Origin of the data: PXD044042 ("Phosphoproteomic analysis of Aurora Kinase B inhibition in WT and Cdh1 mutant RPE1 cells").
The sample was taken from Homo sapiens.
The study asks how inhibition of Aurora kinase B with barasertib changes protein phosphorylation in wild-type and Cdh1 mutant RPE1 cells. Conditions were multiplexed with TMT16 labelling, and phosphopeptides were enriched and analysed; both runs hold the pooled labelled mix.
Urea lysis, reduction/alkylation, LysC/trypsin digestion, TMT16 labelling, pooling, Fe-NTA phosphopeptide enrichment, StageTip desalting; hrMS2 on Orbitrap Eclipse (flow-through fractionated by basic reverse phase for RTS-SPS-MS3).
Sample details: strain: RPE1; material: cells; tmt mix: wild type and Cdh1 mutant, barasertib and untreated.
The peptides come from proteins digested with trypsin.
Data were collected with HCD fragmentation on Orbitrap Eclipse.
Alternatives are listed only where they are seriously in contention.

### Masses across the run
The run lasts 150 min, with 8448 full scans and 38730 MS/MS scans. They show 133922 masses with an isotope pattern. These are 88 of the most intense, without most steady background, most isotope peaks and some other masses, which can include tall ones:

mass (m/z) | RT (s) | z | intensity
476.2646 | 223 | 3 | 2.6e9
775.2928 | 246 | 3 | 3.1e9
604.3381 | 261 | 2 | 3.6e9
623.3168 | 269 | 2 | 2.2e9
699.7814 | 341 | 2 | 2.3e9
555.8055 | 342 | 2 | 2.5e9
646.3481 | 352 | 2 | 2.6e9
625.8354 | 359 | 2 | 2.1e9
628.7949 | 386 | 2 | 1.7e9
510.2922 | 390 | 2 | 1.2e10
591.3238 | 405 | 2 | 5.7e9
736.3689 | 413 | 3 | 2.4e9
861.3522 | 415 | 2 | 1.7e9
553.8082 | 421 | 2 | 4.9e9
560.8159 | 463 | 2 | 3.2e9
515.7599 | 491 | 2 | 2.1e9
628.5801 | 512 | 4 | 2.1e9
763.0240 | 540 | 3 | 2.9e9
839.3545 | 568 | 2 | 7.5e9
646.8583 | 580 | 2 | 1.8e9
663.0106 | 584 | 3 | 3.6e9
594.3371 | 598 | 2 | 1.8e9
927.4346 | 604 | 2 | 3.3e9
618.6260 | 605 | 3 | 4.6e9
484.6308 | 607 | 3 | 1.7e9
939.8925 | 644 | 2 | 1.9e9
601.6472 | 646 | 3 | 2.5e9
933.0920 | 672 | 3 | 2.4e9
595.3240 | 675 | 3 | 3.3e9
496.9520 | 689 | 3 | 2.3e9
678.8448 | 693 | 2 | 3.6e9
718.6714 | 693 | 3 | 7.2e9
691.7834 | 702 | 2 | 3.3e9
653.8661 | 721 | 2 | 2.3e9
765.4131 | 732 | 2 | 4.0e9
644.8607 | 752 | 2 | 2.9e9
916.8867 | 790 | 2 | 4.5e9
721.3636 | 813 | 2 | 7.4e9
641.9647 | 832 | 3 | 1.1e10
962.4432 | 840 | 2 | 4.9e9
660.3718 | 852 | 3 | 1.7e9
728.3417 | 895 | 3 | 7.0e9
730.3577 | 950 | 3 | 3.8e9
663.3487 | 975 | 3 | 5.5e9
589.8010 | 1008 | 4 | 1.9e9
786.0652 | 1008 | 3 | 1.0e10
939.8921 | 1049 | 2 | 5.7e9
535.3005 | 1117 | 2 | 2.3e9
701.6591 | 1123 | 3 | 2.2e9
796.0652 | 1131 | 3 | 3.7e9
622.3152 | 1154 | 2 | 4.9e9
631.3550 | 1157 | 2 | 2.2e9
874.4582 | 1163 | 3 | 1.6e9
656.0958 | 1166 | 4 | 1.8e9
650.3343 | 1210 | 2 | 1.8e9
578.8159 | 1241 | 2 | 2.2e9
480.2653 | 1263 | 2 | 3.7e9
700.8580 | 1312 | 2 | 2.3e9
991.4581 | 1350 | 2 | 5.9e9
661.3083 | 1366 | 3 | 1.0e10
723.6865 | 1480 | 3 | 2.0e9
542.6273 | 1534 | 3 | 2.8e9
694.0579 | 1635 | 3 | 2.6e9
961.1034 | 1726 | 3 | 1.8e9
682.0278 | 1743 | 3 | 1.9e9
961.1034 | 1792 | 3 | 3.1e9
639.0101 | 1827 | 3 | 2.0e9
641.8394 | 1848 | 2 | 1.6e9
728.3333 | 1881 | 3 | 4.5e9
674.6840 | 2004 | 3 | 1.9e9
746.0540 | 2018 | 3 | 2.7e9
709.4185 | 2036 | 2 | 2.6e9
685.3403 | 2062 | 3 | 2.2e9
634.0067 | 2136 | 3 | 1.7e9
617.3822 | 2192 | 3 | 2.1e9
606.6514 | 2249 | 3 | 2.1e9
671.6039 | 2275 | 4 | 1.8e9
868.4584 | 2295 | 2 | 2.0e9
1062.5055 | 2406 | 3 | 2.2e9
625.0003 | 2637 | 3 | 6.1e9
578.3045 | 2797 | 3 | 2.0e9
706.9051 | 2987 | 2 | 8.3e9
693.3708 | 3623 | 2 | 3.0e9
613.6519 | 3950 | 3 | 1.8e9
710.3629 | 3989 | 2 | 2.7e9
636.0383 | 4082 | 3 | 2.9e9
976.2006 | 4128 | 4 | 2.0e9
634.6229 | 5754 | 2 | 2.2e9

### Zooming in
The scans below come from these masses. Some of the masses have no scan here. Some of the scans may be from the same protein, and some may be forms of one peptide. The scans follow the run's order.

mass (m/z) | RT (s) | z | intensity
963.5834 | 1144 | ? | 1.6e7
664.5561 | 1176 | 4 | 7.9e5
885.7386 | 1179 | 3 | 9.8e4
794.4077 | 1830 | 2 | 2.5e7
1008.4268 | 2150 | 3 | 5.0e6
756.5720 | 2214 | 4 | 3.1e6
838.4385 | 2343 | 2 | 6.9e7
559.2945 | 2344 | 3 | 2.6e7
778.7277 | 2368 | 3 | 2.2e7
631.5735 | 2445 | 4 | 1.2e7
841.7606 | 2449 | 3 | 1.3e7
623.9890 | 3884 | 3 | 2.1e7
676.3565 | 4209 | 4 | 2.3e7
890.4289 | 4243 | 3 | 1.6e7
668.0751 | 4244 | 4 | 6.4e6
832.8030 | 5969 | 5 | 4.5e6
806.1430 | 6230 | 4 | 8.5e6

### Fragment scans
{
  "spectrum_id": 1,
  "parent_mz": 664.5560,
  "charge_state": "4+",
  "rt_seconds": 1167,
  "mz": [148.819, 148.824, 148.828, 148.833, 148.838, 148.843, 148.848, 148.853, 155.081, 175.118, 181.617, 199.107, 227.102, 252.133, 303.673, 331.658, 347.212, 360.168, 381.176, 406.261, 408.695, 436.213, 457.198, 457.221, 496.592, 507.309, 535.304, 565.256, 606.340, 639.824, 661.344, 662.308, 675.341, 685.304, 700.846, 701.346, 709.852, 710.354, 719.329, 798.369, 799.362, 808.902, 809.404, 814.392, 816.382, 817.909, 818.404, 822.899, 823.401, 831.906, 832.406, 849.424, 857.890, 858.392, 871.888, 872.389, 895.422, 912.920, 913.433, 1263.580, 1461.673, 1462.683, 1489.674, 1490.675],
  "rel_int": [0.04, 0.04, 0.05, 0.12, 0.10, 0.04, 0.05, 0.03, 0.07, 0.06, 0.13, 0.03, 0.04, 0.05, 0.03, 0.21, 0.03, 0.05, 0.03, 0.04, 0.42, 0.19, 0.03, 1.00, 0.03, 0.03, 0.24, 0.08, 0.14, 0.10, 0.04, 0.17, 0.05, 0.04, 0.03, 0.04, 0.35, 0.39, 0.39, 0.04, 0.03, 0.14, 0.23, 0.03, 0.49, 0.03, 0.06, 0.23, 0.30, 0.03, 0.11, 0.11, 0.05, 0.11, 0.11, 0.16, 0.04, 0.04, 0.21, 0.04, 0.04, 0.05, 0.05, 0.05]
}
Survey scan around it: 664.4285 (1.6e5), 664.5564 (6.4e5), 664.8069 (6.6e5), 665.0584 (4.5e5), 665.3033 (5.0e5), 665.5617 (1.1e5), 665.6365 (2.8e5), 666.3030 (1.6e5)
Candidates, best first:
1) (tmtpro)-TEAQDLC(cam)RAS(ph)PEPPGPESSSR | 99%
Fragment matches: 457.221: y9^2 | 816.382: y8 | 408.695: y8^2 | 710.354: b10-H3PO4^2 iso1 | 719.329: y7 | 709.852: b10-H3PO4^2 | 823.401: b12-H3PO4^2 iso1 | 535.304: b2 | 822.899: b12-H3PO4^2 | 913.433: y9 | 331.658: y6^2 | 436.213: y4 | 662.308: y6 | 872.389: b12^2 iso1 | 606.340: b3 | 832.406: b5-NH3 | 849.424: b5 | 871.888: b12^2 | 639.824: b8^2 | 565.256: y5 | 155.081: int(PG) | 175.118: y1 | 360.168: y7^2 | 252.133: int(PPG) | 675.341: b9^2 | 798.369: y8-H2O | 227.102: int(PE) | 406.261: b1 | 895.422: y9-H2O | 199.107: int(PE-CO) | 381.176: int(EPPG) | 799.362: y8-NH3 | 507.309: a2

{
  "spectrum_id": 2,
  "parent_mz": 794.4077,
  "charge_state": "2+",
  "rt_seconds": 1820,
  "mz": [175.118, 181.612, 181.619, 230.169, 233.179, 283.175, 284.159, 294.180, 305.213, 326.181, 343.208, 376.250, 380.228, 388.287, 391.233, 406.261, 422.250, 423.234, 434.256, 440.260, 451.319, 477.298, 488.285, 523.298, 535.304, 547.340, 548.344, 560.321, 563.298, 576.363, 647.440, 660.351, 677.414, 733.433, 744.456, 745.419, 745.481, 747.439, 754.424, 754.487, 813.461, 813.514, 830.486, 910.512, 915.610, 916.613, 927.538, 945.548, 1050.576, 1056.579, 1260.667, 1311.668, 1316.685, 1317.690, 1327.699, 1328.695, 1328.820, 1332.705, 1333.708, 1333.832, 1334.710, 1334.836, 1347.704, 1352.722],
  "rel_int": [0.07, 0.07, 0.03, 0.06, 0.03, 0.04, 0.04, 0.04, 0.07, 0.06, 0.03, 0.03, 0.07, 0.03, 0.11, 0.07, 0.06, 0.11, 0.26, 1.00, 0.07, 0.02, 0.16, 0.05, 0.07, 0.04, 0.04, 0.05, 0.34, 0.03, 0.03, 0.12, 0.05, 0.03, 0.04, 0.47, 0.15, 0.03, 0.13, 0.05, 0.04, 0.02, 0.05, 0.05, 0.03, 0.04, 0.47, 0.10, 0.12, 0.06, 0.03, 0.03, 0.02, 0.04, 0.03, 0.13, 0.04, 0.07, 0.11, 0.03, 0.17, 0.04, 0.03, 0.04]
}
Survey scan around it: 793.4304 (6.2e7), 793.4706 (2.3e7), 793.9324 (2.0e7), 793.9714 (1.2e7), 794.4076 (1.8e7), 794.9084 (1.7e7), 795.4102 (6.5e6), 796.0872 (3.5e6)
Candidates, best first:
1) (tmtpro)-EEPPPLT(ph)PPAR | 99%
Fragment matches: 440.260: y4 | 927.538: y9-H3PO4 | 745.419: precursor-H3PO4^2 | 563.298: b2 | 434.256: b1 | 660.351: b3 | 1050.576: b7-H3PO4 | 423.234: y4-NH3 | 175.118: y1 | 406.261: a1 | 535.304: a2 | 305.213: tag ion | 1056.579: y10-H3PO4 | 422.250: y4-H2O | 326.181: y3-NH3 | 830.486: y8-H3PO4 | 523.298: y5-H3PO4 | 733.433: y7-H3PO4 | 343.208: y3

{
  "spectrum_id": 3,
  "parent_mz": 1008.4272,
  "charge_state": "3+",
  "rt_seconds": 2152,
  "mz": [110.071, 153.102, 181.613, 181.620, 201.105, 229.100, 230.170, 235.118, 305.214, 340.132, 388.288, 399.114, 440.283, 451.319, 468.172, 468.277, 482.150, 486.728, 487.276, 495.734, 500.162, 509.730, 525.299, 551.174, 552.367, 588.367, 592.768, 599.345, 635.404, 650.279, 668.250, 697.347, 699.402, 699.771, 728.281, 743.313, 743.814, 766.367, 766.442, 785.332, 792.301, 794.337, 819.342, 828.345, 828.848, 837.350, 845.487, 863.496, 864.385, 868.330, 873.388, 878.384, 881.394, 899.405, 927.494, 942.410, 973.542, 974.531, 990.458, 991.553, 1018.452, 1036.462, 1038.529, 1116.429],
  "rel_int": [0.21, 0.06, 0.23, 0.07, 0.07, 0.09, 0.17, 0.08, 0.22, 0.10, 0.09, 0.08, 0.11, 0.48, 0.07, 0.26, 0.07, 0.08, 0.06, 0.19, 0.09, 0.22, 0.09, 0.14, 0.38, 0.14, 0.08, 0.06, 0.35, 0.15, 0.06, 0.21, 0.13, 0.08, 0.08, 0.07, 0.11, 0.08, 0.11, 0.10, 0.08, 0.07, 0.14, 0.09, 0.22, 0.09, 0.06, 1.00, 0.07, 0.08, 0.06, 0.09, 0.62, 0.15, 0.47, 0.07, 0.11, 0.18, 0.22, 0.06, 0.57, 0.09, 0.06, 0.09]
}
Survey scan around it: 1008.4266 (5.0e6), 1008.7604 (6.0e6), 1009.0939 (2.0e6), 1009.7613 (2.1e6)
Candidates, best first:
1) (tmtpro)-YGGDS(ph)DHPS(ph)DGETSVQPMM(ox)TK(tmtpro) | 85%
2) (tmtpro)-YGGDS(ph)DHPSDGETS(ph)VQPMM(ox)TK(tmtpro) | 5%
Fragment matches (first sequence): 863.496: y5-CH4SO | 881.394: b6-H3PO4 | 1018.452: b7-H3PO4 | 451.319: y1 | 927.494: y5 | 552.367: y2 | 635.404: y3-CH4SO | 468.277: b1 | 305.214: tag ion | 509.730: b7-H3PO4^2 | 110.071: immonium H | 697.347: b4 | 699.402: y3 | 440.283: a1 | 766.442: y4-CH4SO | 525.299: b2 | 1116.429: b7 | 766.367: b5-H3PO4 | 792.301: b12-H3PO4^2 | 991.553: y6-CH4SO | 1038.529: y6-NH3

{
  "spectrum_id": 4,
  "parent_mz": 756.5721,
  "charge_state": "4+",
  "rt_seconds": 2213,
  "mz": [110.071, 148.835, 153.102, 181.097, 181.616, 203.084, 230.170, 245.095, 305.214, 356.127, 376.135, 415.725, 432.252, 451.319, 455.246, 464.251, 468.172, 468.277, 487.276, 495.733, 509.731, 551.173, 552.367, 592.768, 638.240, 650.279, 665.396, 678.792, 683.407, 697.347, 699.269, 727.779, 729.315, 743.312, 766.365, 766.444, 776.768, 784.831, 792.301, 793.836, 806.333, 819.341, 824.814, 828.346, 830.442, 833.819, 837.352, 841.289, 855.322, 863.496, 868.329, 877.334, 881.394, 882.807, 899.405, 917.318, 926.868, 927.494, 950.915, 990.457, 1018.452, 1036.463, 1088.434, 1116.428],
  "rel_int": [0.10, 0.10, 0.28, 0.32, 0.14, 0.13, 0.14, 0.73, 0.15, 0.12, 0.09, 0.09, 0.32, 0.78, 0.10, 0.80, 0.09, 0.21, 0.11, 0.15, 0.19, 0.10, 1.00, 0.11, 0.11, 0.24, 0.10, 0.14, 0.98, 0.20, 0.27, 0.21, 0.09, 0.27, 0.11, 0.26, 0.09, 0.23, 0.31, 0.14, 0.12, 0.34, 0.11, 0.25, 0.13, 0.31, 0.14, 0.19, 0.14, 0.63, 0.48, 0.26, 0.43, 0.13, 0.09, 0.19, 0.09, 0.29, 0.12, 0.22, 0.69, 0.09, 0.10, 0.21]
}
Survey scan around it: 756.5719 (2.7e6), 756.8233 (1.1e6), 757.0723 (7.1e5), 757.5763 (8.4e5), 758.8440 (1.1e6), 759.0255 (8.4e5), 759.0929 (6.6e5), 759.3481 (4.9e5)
The same neutral mass as scan 3, in a different charge state. A modification may sit on another residue here, which would move the fragments between the two sites. The peaks in common include scan 3's b1, b4, b7, y1, y2 and y5.
Candidates, best first:
1) (tmtpro)-YGGDS(ph)DHPS(ph)DGETSVQPM(ox)MTK(tmtpro) | 99%
Fragment matches: 552.367: y2 | 683.407: y3 | 464.251: y5^2 | 451.319: y1 | 245.095: int(PM(ox)) | 1018.452: b7-H3PO4 | 863.496: y5-CH4SO | 881.394: b6-H3PO4 | 432.252: y5-CH4SO^2 | 792.301: b12-H3PO4^2 | 927.494: y5 | 699.269: b10-H3PO4^2 | 766.444: y4-CH4SO | 468.277: b1 | 727.779: b11-H3PO4^2 | 1116.428: b7 | 697.347: b4 | 509.731: b7-H3PO4^2 | 841.289: b12^2 | 305.214: tag ion | 830.442: y4 | 882.807: b13-H2O^2 | 766.365: b5-H3PO4 | 455.246: y5-H2O^2 | 110.071: immonium H | 1088.434: a7 | 665.396: y3-H2O | 376.135: int(PM(ox)M) | 415.725: y4^2 | 776.768: b11^2

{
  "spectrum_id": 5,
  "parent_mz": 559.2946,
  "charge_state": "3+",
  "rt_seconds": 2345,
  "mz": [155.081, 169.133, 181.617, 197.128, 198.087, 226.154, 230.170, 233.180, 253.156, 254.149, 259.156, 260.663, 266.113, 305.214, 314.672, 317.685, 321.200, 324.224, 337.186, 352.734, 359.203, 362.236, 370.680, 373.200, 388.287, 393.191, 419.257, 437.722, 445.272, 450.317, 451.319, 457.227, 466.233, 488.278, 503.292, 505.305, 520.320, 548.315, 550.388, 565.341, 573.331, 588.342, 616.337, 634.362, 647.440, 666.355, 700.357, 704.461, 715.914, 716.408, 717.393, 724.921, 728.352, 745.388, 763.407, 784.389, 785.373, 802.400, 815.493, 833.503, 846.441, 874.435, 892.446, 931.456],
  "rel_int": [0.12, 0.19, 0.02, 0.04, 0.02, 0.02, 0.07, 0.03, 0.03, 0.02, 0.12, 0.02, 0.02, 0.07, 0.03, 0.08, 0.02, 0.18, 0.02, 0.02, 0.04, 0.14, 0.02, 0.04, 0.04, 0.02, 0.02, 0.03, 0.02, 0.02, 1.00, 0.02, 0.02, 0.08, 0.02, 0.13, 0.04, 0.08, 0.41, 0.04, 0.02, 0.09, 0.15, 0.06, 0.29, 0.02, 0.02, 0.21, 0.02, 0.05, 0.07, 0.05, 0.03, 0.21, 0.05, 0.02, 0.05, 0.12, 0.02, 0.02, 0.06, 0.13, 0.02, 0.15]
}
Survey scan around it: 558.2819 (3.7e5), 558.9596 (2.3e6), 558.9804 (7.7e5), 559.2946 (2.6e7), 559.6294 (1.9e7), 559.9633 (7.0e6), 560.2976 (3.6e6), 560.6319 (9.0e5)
Candidates, best first:
1) (tmtpro)-GWS(ph)QEGPVK(tmtpro) | 99%
Fragment matches: 451.319: y1 | 550.388: y2 | 647.440: y3 | 745.388: b4-H3PO4 | 704.461: y4 | 169.133: int(PV-CO) | 324.224: y3^2 | 931.456: b6-H3PO4 | 362.236: b1 | 874.435: b5-H3PO4 | 155.081: int(GP) | 548.315: b2 | 305.214: tag ion | 520.320: a2 | 197.128: int(PV) | 815.493: y5-H2O | 833.503: y5 | 352.734: y4^2 | 254.149: int(GPV)

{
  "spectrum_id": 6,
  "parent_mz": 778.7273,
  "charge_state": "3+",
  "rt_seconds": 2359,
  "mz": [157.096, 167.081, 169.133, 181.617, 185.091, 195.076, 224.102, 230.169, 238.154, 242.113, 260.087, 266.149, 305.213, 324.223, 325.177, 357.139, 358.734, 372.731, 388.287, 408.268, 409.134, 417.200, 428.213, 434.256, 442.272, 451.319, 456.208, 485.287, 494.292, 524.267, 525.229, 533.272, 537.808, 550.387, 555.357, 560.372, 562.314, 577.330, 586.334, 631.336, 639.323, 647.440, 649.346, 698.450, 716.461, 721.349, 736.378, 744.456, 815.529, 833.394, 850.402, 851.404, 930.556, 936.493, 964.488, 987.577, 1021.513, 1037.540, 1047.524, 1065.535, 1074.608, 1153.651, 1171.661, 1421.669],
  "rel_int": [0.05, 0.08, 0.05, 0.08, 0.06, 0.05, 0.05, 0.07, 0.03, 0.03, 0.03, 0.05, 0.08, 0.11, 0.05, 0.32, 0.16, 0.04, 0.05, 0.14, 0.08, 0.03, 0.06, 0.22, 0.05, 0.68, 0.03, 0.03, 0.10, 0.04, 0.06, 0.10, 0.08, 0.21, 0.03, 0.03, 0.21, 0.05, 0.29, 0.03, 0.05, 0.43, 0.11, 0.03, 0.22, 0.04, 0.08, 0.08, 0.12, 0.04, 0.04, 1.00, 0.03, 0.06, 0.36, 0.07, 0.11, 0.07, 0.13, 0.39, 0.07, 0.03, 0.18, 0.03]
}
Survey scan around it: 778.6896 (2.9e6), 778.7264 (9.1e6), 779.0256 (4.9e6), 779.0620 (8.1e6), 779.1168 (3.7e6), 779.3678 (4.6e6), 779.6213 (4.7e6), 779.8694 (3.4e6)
Candidates, best first:
1) (tmtpro)-EQSSDLTPSGDVS(ph)PVK(tmtpro) | 99%
Fragment matches: 851.404: b5 | 451.319: y1 | 647.440: y3 | 1065.535: b7 | 964.488: b6 | 357.139: int(PSGD) | 586.334: y9-H3PO4^2 | 716.461: y4-H3PO4 | 434.256: b1 | 550.387: y2 | 562.314: b2 | 1171.661: y9-H3PO4 | 358.734: y4-H3PO4^2 | 408.268: y5-H3PO4^2 | 1047.524: b7-H2O | 815.529: y5-H3PO4 | 324.223: y3^2 | 649.346: b3 | 494.292: y7-H3PO4^2 | 537.808: y8-H3PO4^2 | 736.378: b4 | 167.081: int(PS-H2O) | 305.213: tag ion | 987.577: y7-H3PO4 | 1074.608: y8-H3PO4 | 1037.540: a7 | 936.493: a6 | 185.091: int(PS) | 224.102: int(PSG-H2O) | 157.096: int(PS-CO) | 833.394: b5-H2O | 456.208: int(PSGDV) | 1421.669: b11 | 242.113: int(PSG) | 930.556: y6-H3PO4 | 631.336: b3-H2O | 417.200: int(SDLT) | 260.087: int(SGD)

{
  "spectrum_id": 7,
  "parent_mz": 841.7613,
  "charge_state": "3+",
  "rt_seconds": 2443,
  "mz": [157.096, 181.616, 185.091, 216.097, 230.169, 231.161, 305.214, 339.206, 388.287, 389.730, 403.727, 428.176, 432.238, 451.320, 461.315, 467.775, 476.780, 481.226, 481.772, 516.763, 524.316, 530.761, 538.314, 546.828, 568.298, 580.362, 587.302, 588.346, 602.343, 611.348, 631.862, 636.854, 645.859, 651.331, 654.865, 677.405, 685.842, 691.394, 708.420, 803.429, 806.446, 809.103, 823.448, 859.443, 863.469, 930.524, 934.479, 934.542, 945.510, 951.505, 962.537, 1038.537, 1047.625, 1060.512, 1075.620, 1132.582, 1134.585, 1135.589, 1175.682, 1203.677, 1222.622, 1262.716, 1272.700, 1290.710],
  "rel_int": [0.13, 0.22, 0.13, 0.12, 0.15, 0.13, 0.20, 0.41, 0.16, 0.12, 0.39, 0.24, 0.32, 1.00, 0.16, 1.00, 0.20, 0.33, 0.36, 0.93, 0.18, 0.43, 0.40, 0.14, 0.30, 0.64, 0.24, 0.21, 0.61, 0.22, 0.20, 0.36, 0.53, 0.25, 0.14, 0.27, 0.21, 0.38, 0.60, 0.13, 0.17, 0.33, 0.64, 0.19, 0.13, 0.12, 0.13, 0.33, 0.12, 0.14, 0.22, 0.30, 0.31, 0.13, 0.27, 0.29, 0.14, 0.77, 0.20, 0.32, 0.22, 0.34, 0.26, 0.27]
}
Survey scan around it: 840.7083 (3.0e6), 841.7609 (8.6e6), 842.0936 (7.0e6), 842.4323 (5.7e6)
Candidates, best first:
1) (tmtpro)-RFS(ph)EGVLQSPSQDQEK(tmtpro) | 99%
Fragment matches: 451.320: y1 | 1135.589: y7 | 580.362: y2 | 823.448: y4 | 602.343: b8-H3PO4^2 | 708.420: y3 | 645.859: b9-H3PO4^2 | 530.761: b6^2 | 339.206: b3-H3PO4^2 | 538.314: b7-H3PO4^2 | 403.727: b4-H3PO4^2 | 691.394: y3-NH3 | 481.772: b6-H3PO4^2 | 481.226: b5^2 | 809.103: precursor-H3PO4^3 | 1203.677: b8-H3PO4 | 432.238: b5-H3PO4^2 | 568.298: y7^2 | 1038.537: y6 | 1290.710: b9-H3PO4 | 1075.620: b7-H3PO4 | 677.405: b3-H3PO4 | 651.331: b8^2 | 428.176: int(PSQD) | 587.302: b7^2 | 962.537: b6-H3PO4 | 1222.622: y8 | 685.842: b9-H2O^2 | 305.214: tag ion | 859.443: b13-H3PO4^2 | 806.446: b4-H3PO4 | 461.315: b1 | 951.505: y5 | 934.479: y5-NH3 | 157.096: int(GV) | 231.161: b1^2 | 185.091: int(SP) | 1060.512: b6 | 863.469: b5-H3PO4 | 216.097: int(QS)

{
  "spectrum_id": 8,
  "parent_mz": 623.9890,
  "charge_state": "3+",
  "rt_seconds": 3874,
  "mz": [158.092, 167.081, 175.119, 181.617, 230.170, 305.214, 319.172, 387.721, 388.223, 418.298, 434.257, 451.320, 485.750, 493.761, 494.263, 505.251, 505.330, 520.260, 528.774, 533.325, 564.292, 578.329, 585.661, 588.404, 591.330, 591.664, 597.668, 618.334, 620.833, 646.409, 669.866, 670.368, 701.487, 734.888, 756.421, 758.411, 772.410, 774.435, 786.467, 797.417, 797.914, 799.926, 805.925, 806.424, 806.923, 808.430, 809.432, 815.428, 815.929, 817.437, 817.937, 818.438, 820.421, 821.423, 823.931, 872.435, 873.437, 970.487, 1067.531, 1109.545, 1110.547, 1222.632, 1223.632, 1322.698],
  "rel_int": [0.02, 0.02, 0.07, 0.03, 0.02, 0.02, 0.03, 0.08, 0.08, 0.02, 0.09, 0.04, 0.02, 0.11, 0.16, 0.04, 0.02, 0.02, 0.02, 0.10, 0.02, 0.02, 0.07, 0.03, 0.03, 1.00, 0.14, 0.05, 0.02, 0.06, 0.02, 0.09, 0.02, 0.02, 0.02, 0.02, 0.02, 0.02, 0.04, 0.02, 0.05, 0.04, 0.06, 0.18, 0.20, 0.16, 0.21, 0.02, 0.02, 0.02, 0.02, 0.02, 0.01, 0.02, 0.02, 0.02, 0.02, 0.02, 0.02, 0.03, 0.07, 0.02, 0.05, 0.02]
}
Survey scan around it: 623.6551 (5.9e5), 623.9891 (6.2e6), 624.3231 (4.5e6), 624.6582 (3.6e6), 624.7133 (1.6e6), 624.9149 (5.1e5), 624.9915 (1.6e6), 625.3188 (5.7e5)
Candidates, best first:
1) (tmtpro)-EVLAS(ph)PDRLWGSR | 99%
Fragment matches: 493.761: y8^2 | 533.325: b2 | 434.257: b1 | 387.721: y6^2 | 175.119: y1 | 646.409: b3 | 618.334: y5 | 505.251: y4 | 786.467: b5-H3PO4 | 319.172: y3 | 591.330: precursor-H3PO4^3 | 669.866: y12-H3PO4^2 | 305.214: tag ion | 873.437: y7-NH3 iso1 | 774.435: y6 | 756.421: y6-H2O | 158.092: y1-NH3 | 872.435: y7-NH3 | 505.330: a2

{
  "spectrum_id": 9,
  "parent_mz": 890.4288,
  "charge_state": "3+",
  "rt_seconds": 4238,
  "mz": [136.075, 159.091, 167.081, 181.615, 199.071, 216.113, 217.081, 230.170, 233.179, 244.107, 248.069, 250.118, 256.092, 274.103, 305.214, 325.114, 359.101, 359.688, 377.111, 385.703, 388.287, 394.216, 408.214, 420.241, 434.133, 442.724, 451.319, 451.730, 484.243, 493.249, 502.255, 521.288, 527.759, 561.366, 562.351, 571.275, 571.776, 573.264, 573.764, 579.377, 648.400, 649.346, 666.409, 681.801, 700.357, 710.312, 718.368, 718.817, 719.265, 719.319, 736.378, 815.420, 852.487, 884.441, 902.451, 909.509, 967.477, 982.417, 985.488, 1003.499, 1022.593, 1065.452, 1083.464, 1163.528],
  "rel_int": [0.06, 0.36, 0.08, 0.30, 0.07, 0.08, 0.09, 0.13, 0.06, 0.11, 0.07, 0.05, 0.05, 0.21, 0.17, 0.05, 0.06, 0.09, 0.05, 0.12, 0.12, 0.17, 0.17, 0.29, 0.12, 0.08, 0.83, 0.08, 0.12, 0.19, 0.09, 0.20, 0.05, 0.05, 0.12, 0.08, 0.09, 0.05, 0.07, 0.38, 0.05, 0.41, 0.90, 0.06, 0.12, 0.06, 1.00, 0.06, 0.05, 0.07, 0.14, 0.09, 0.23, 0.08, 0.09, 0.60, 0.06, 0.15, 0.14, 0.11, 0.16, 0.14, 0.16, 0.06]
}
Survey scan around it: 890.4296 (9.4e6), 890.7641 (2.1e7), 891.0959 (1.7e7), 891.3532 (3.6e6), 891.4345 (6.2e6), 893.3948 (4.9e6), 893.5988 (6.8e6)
Candidates, best first:
1) (tmtpro)-DTQS(ph)PSTC(cam)SEGLLGWSQK(tmtpro) | 98%
Fragment matches: 718.368: b4-H3PO4 | 666.409: y3 | 451.319: y1 | 909.509: y5 | 649.346: b3 | 579.377: y2 | 159.091: immonium W | 420.241: b1 | 852.487: y4 | 274.103: int(SEG) | 521.288: b2 | 305.214: tag ion | 1083.464: b7-H2O | 1022.593: y6 | 982.417: b6-H2O | 562.351: y2-NH3 | 434.133: int(C(cam)SEG) | 1003.499: b7-H3PO4 | 244.107: int(GW) | 902.451: b6-H3PO4 | 815.420: b5-H3PO4 | 217.081: int(SE) | 216.113: int(GW-CO) | 199.071: int(SE-H2O) | 248.069: int(C(cam)S) | 359.101: int(C(cam)SE-H2O) | 1163.528: b8-H3PO4 | 377.111: int(C(cam)SE) | 561.366: y2-H2O | 256.092: int(SEG-H2O) | 648.400: y3-H2O

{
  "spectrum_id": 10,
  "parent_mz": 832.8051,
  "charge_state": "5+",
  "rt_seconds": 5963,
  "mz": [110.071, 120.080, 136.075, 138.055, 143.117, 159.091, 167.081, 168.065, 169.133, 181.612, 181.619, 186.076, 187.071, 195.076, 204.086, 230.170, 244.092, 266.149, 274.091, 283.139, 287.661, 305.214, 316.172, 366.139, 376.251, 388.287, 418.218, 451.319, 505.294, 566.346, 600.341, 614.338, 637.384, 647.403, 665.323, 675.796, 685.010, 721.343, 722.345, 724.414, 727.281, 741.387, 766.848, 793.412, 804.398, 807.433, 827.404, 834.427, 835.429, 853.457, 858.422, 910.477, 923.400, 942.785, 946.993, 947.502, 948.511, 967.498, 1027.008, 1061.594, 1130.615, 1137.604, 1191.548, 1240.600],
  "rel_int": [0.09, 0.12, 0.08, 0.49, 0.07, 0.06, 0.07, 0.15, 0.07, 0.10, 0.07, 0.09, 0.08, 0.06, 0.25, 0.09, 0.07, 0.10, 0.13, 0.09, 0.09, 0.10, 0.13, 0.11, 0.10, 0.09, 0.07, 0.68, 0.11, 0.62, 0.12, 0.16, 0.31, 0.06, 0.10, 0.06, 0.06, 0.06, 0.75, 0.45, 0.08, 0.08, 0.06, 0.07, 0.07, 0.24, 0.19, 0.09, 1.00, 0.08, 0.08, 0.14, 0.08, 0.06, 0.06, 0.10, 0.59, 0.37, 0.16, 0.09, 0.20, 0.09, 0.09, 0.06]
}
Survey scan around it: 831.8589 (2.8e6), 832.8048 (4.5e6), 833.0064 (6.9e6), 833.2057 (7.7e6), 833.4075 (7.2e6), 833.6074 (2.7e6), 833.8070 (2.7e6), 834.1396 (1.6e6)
Candidates, best first:
1) (tmtpro)-AEC(cam)GLLLS(ph)PVSGDVHAC(cam)PFGGSVGDGVGIGGESADK(tmtpro) | 98%
Fragment matches: 835.429: b5 | 722.345: b4 | 451.319: y1 | 566.346: y2 | 948.511: b6 | 724.414: y4 | 967.498: y7 | 637.384: y3 | 807.433: a5 | 1130.615: b8-H3PO4 | 1027.008: b17-H3PO4^2 | 910.477: y6 | 120.080: immonium F | 505.294: b2 | 665.323: b3 | 376.251: b1 | 305.214: tag ion | 947.502: b16-H3PO4^2 iso1 | 1061.594: b7 | 1137.604: y9 | 110.071: immonium H | 187.071: int(GE) | 853.457: y5 | 244.092: int(GGE) | 946.993: b16-H3PO4^2

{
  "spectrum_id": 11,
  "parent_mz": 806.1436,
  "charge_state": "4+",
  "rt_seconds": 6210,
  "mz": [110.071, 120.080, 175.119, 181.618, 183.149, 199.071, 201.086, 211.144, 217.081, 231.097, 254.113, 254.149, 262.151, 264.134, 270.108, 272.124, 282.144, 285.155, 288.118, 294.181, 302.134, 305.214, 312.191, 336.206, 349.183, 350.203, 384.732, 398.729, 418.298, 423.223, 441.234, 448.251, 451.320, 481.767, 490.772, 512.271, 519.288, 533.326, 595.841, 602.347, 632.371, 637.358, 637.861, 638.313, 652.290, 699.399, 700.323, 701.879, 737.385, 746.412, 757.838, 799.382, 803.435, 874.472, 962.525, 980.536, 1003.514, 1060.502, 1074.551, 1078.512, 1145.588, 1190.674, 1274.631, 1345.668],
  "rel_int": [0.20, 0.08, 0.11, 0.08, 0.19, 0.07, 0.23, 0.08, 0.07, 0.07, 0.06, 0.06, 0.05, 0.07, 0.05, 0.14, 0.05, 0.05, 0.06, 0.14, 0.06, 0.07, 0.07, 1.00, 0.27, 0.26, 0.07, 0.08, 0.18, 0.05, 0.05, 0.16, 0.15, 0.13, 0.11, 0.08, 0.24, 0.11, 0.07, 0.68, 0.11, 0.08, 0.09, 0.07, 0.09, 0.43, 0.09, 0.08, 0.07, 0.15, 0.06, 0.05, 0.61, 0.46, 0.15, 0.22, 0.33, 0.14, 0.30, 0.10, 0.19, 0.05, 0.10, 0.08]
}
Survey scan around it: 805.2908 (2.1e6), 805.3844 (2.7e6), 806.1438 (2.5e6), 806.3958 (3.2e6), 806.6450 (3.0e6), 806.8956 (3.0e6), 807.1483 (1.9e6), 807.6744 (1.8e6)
Candidates, best first:
1) (tmtpro)-LDS(ph)PPPSPITEASEAAEAAEAGNLAVSSR | 99%
Fragment matches: 602.347: b3-H3PO4 | 803.435: y8 | 874.472: y9 | 699.399: b4-H3PO4 | 1003.514: y10 | 1074.551: y11 | 349.183: y3 | 519.288: y5 | 201.086: int(EA) | 980.536: b7-H3PO4 | 1145.588: y12 | 183.149: int(PI-CO) | 418.298: b1 | 448.251: y4 | 746.412: y7 | 1060.502: b7-H2O | 272.124: int(EAA) | 294.181: int(PIT-H2O) | 632.371: y6 | 175.119: y1 | 533.326: b2 | 1078.512: b7 | 1274.631: y13 | 700.323: b3 | 1345.668: y14 | 512.271: int(PITEA) | 211.144: int(PI) | 217.081: int(SE) | 305.214: tag ion | 312.191: int(PIT) | 199.071: int(SE-H2O) | 231.097: int(TE) | 264.134: int(PPS-H2O) | 254.113: int(EAA-H2O) | 302.134: int(TEA) | 288.118: int(EAS) | 1190.674: b9-H3PO4 | 441.234: int(PITE) | 270.108: int(EAS-H2O) | 262.151: y2 | 285.155: int(GNL) | 282.144: int(PPS)

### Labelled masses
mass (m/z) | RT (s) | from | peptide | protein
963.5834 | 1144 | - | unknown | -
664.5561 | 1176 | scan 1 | (tmtpro)-TEAQDLC(cam)RAS(ph)PEPPGPESSSR | TNKS1BP1
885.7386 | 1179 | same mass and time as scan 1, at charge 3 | (tmtpro)-TEAQDLC(cam)RAS(ph)PEPPGPESSSR | TNKS1BP1
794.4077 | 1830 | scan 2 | (tmtpro)-EEPPPLT(ph)PPAR | TNKS1BP1
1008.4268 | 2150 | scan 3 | (tmtpro)-YGGDS(ph)DHPS(ph)DGETSVQPMM(ox)TK(tmtpro) (site uncertain) | DGCR8
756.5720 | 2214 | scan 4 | (tmtpro)-YGGDS(ph)DHPS(ph)DGETSVQPM(ox)MTK(tmtpro) | DGCR8
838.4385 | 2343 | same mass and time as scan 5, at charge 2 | (tmtpro)-GWS(ph)QEGPVK(tmtpro) | TNKS1BP1
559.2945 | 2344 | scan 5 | (tmtpro)-GWS(ph)QEGPVK(tmtpro) | TNKS1BP1
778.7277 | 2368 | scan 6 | (tmtpro)-EQSSDLTPSGDVS(ph)PVK(tmtpro) | DGCR8
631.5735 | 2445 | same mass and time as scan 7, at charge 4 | (tmtpro)-RFS(ph)EGVLQSPSQDQEK(tmtpro) | TNKS1BP1
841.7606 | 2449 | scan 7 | (tmtpro)-RFS(ph)EGVLQSPSQDQEK(tmtpro) | TNKS1BP1
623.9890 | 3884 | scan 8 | (tmtpro)-EVLAS(ph)PDRLWGSR | TNKS1BP1
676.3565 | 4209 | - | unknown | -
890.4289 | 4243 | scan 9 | (tmtpro)-DTQS(ph)PSTC(cam)SEGLLGWSQK(tmtpro) | TNKS1BP1
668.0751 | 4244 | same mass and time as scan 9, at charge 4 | (tmtpro)-DTQS(ph)PSTC(cam)SEGLLGWSQK(tmtpro) | TNKS1BP1
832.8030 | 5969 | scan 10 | (tmtpro)-AEC(cam)GLLLS(ph)PVSGDVHAC(cam)PFGGSVGDGVGIGGESADK(tmtpro) | DGCR8
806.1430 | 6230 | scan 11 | (tmtpro)-LDS(ph)PPPSPITEASEAAEAAEAGNLAVSSR | TNKS1BP1

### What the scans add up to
- Scans 1, 2, 5, 7, 8, 9 and 11: 7 peptides of 182 kDa tankyrase-1-binding protein (TNKS1BP1, Q9C0C2). These scans cover residues 125-135, 174-186, 219-227, 427-442, 492-520, 663-683 and 709-726 of its 1729 residues.
- Scans 3, 4, 6 and 10: 3 peptides of Microprocessor complex subunit DGCR8 (DGCR8, Q8WYQ5). These scans cover residues 146-181, 267-287 and 365-380 of its 773 residues.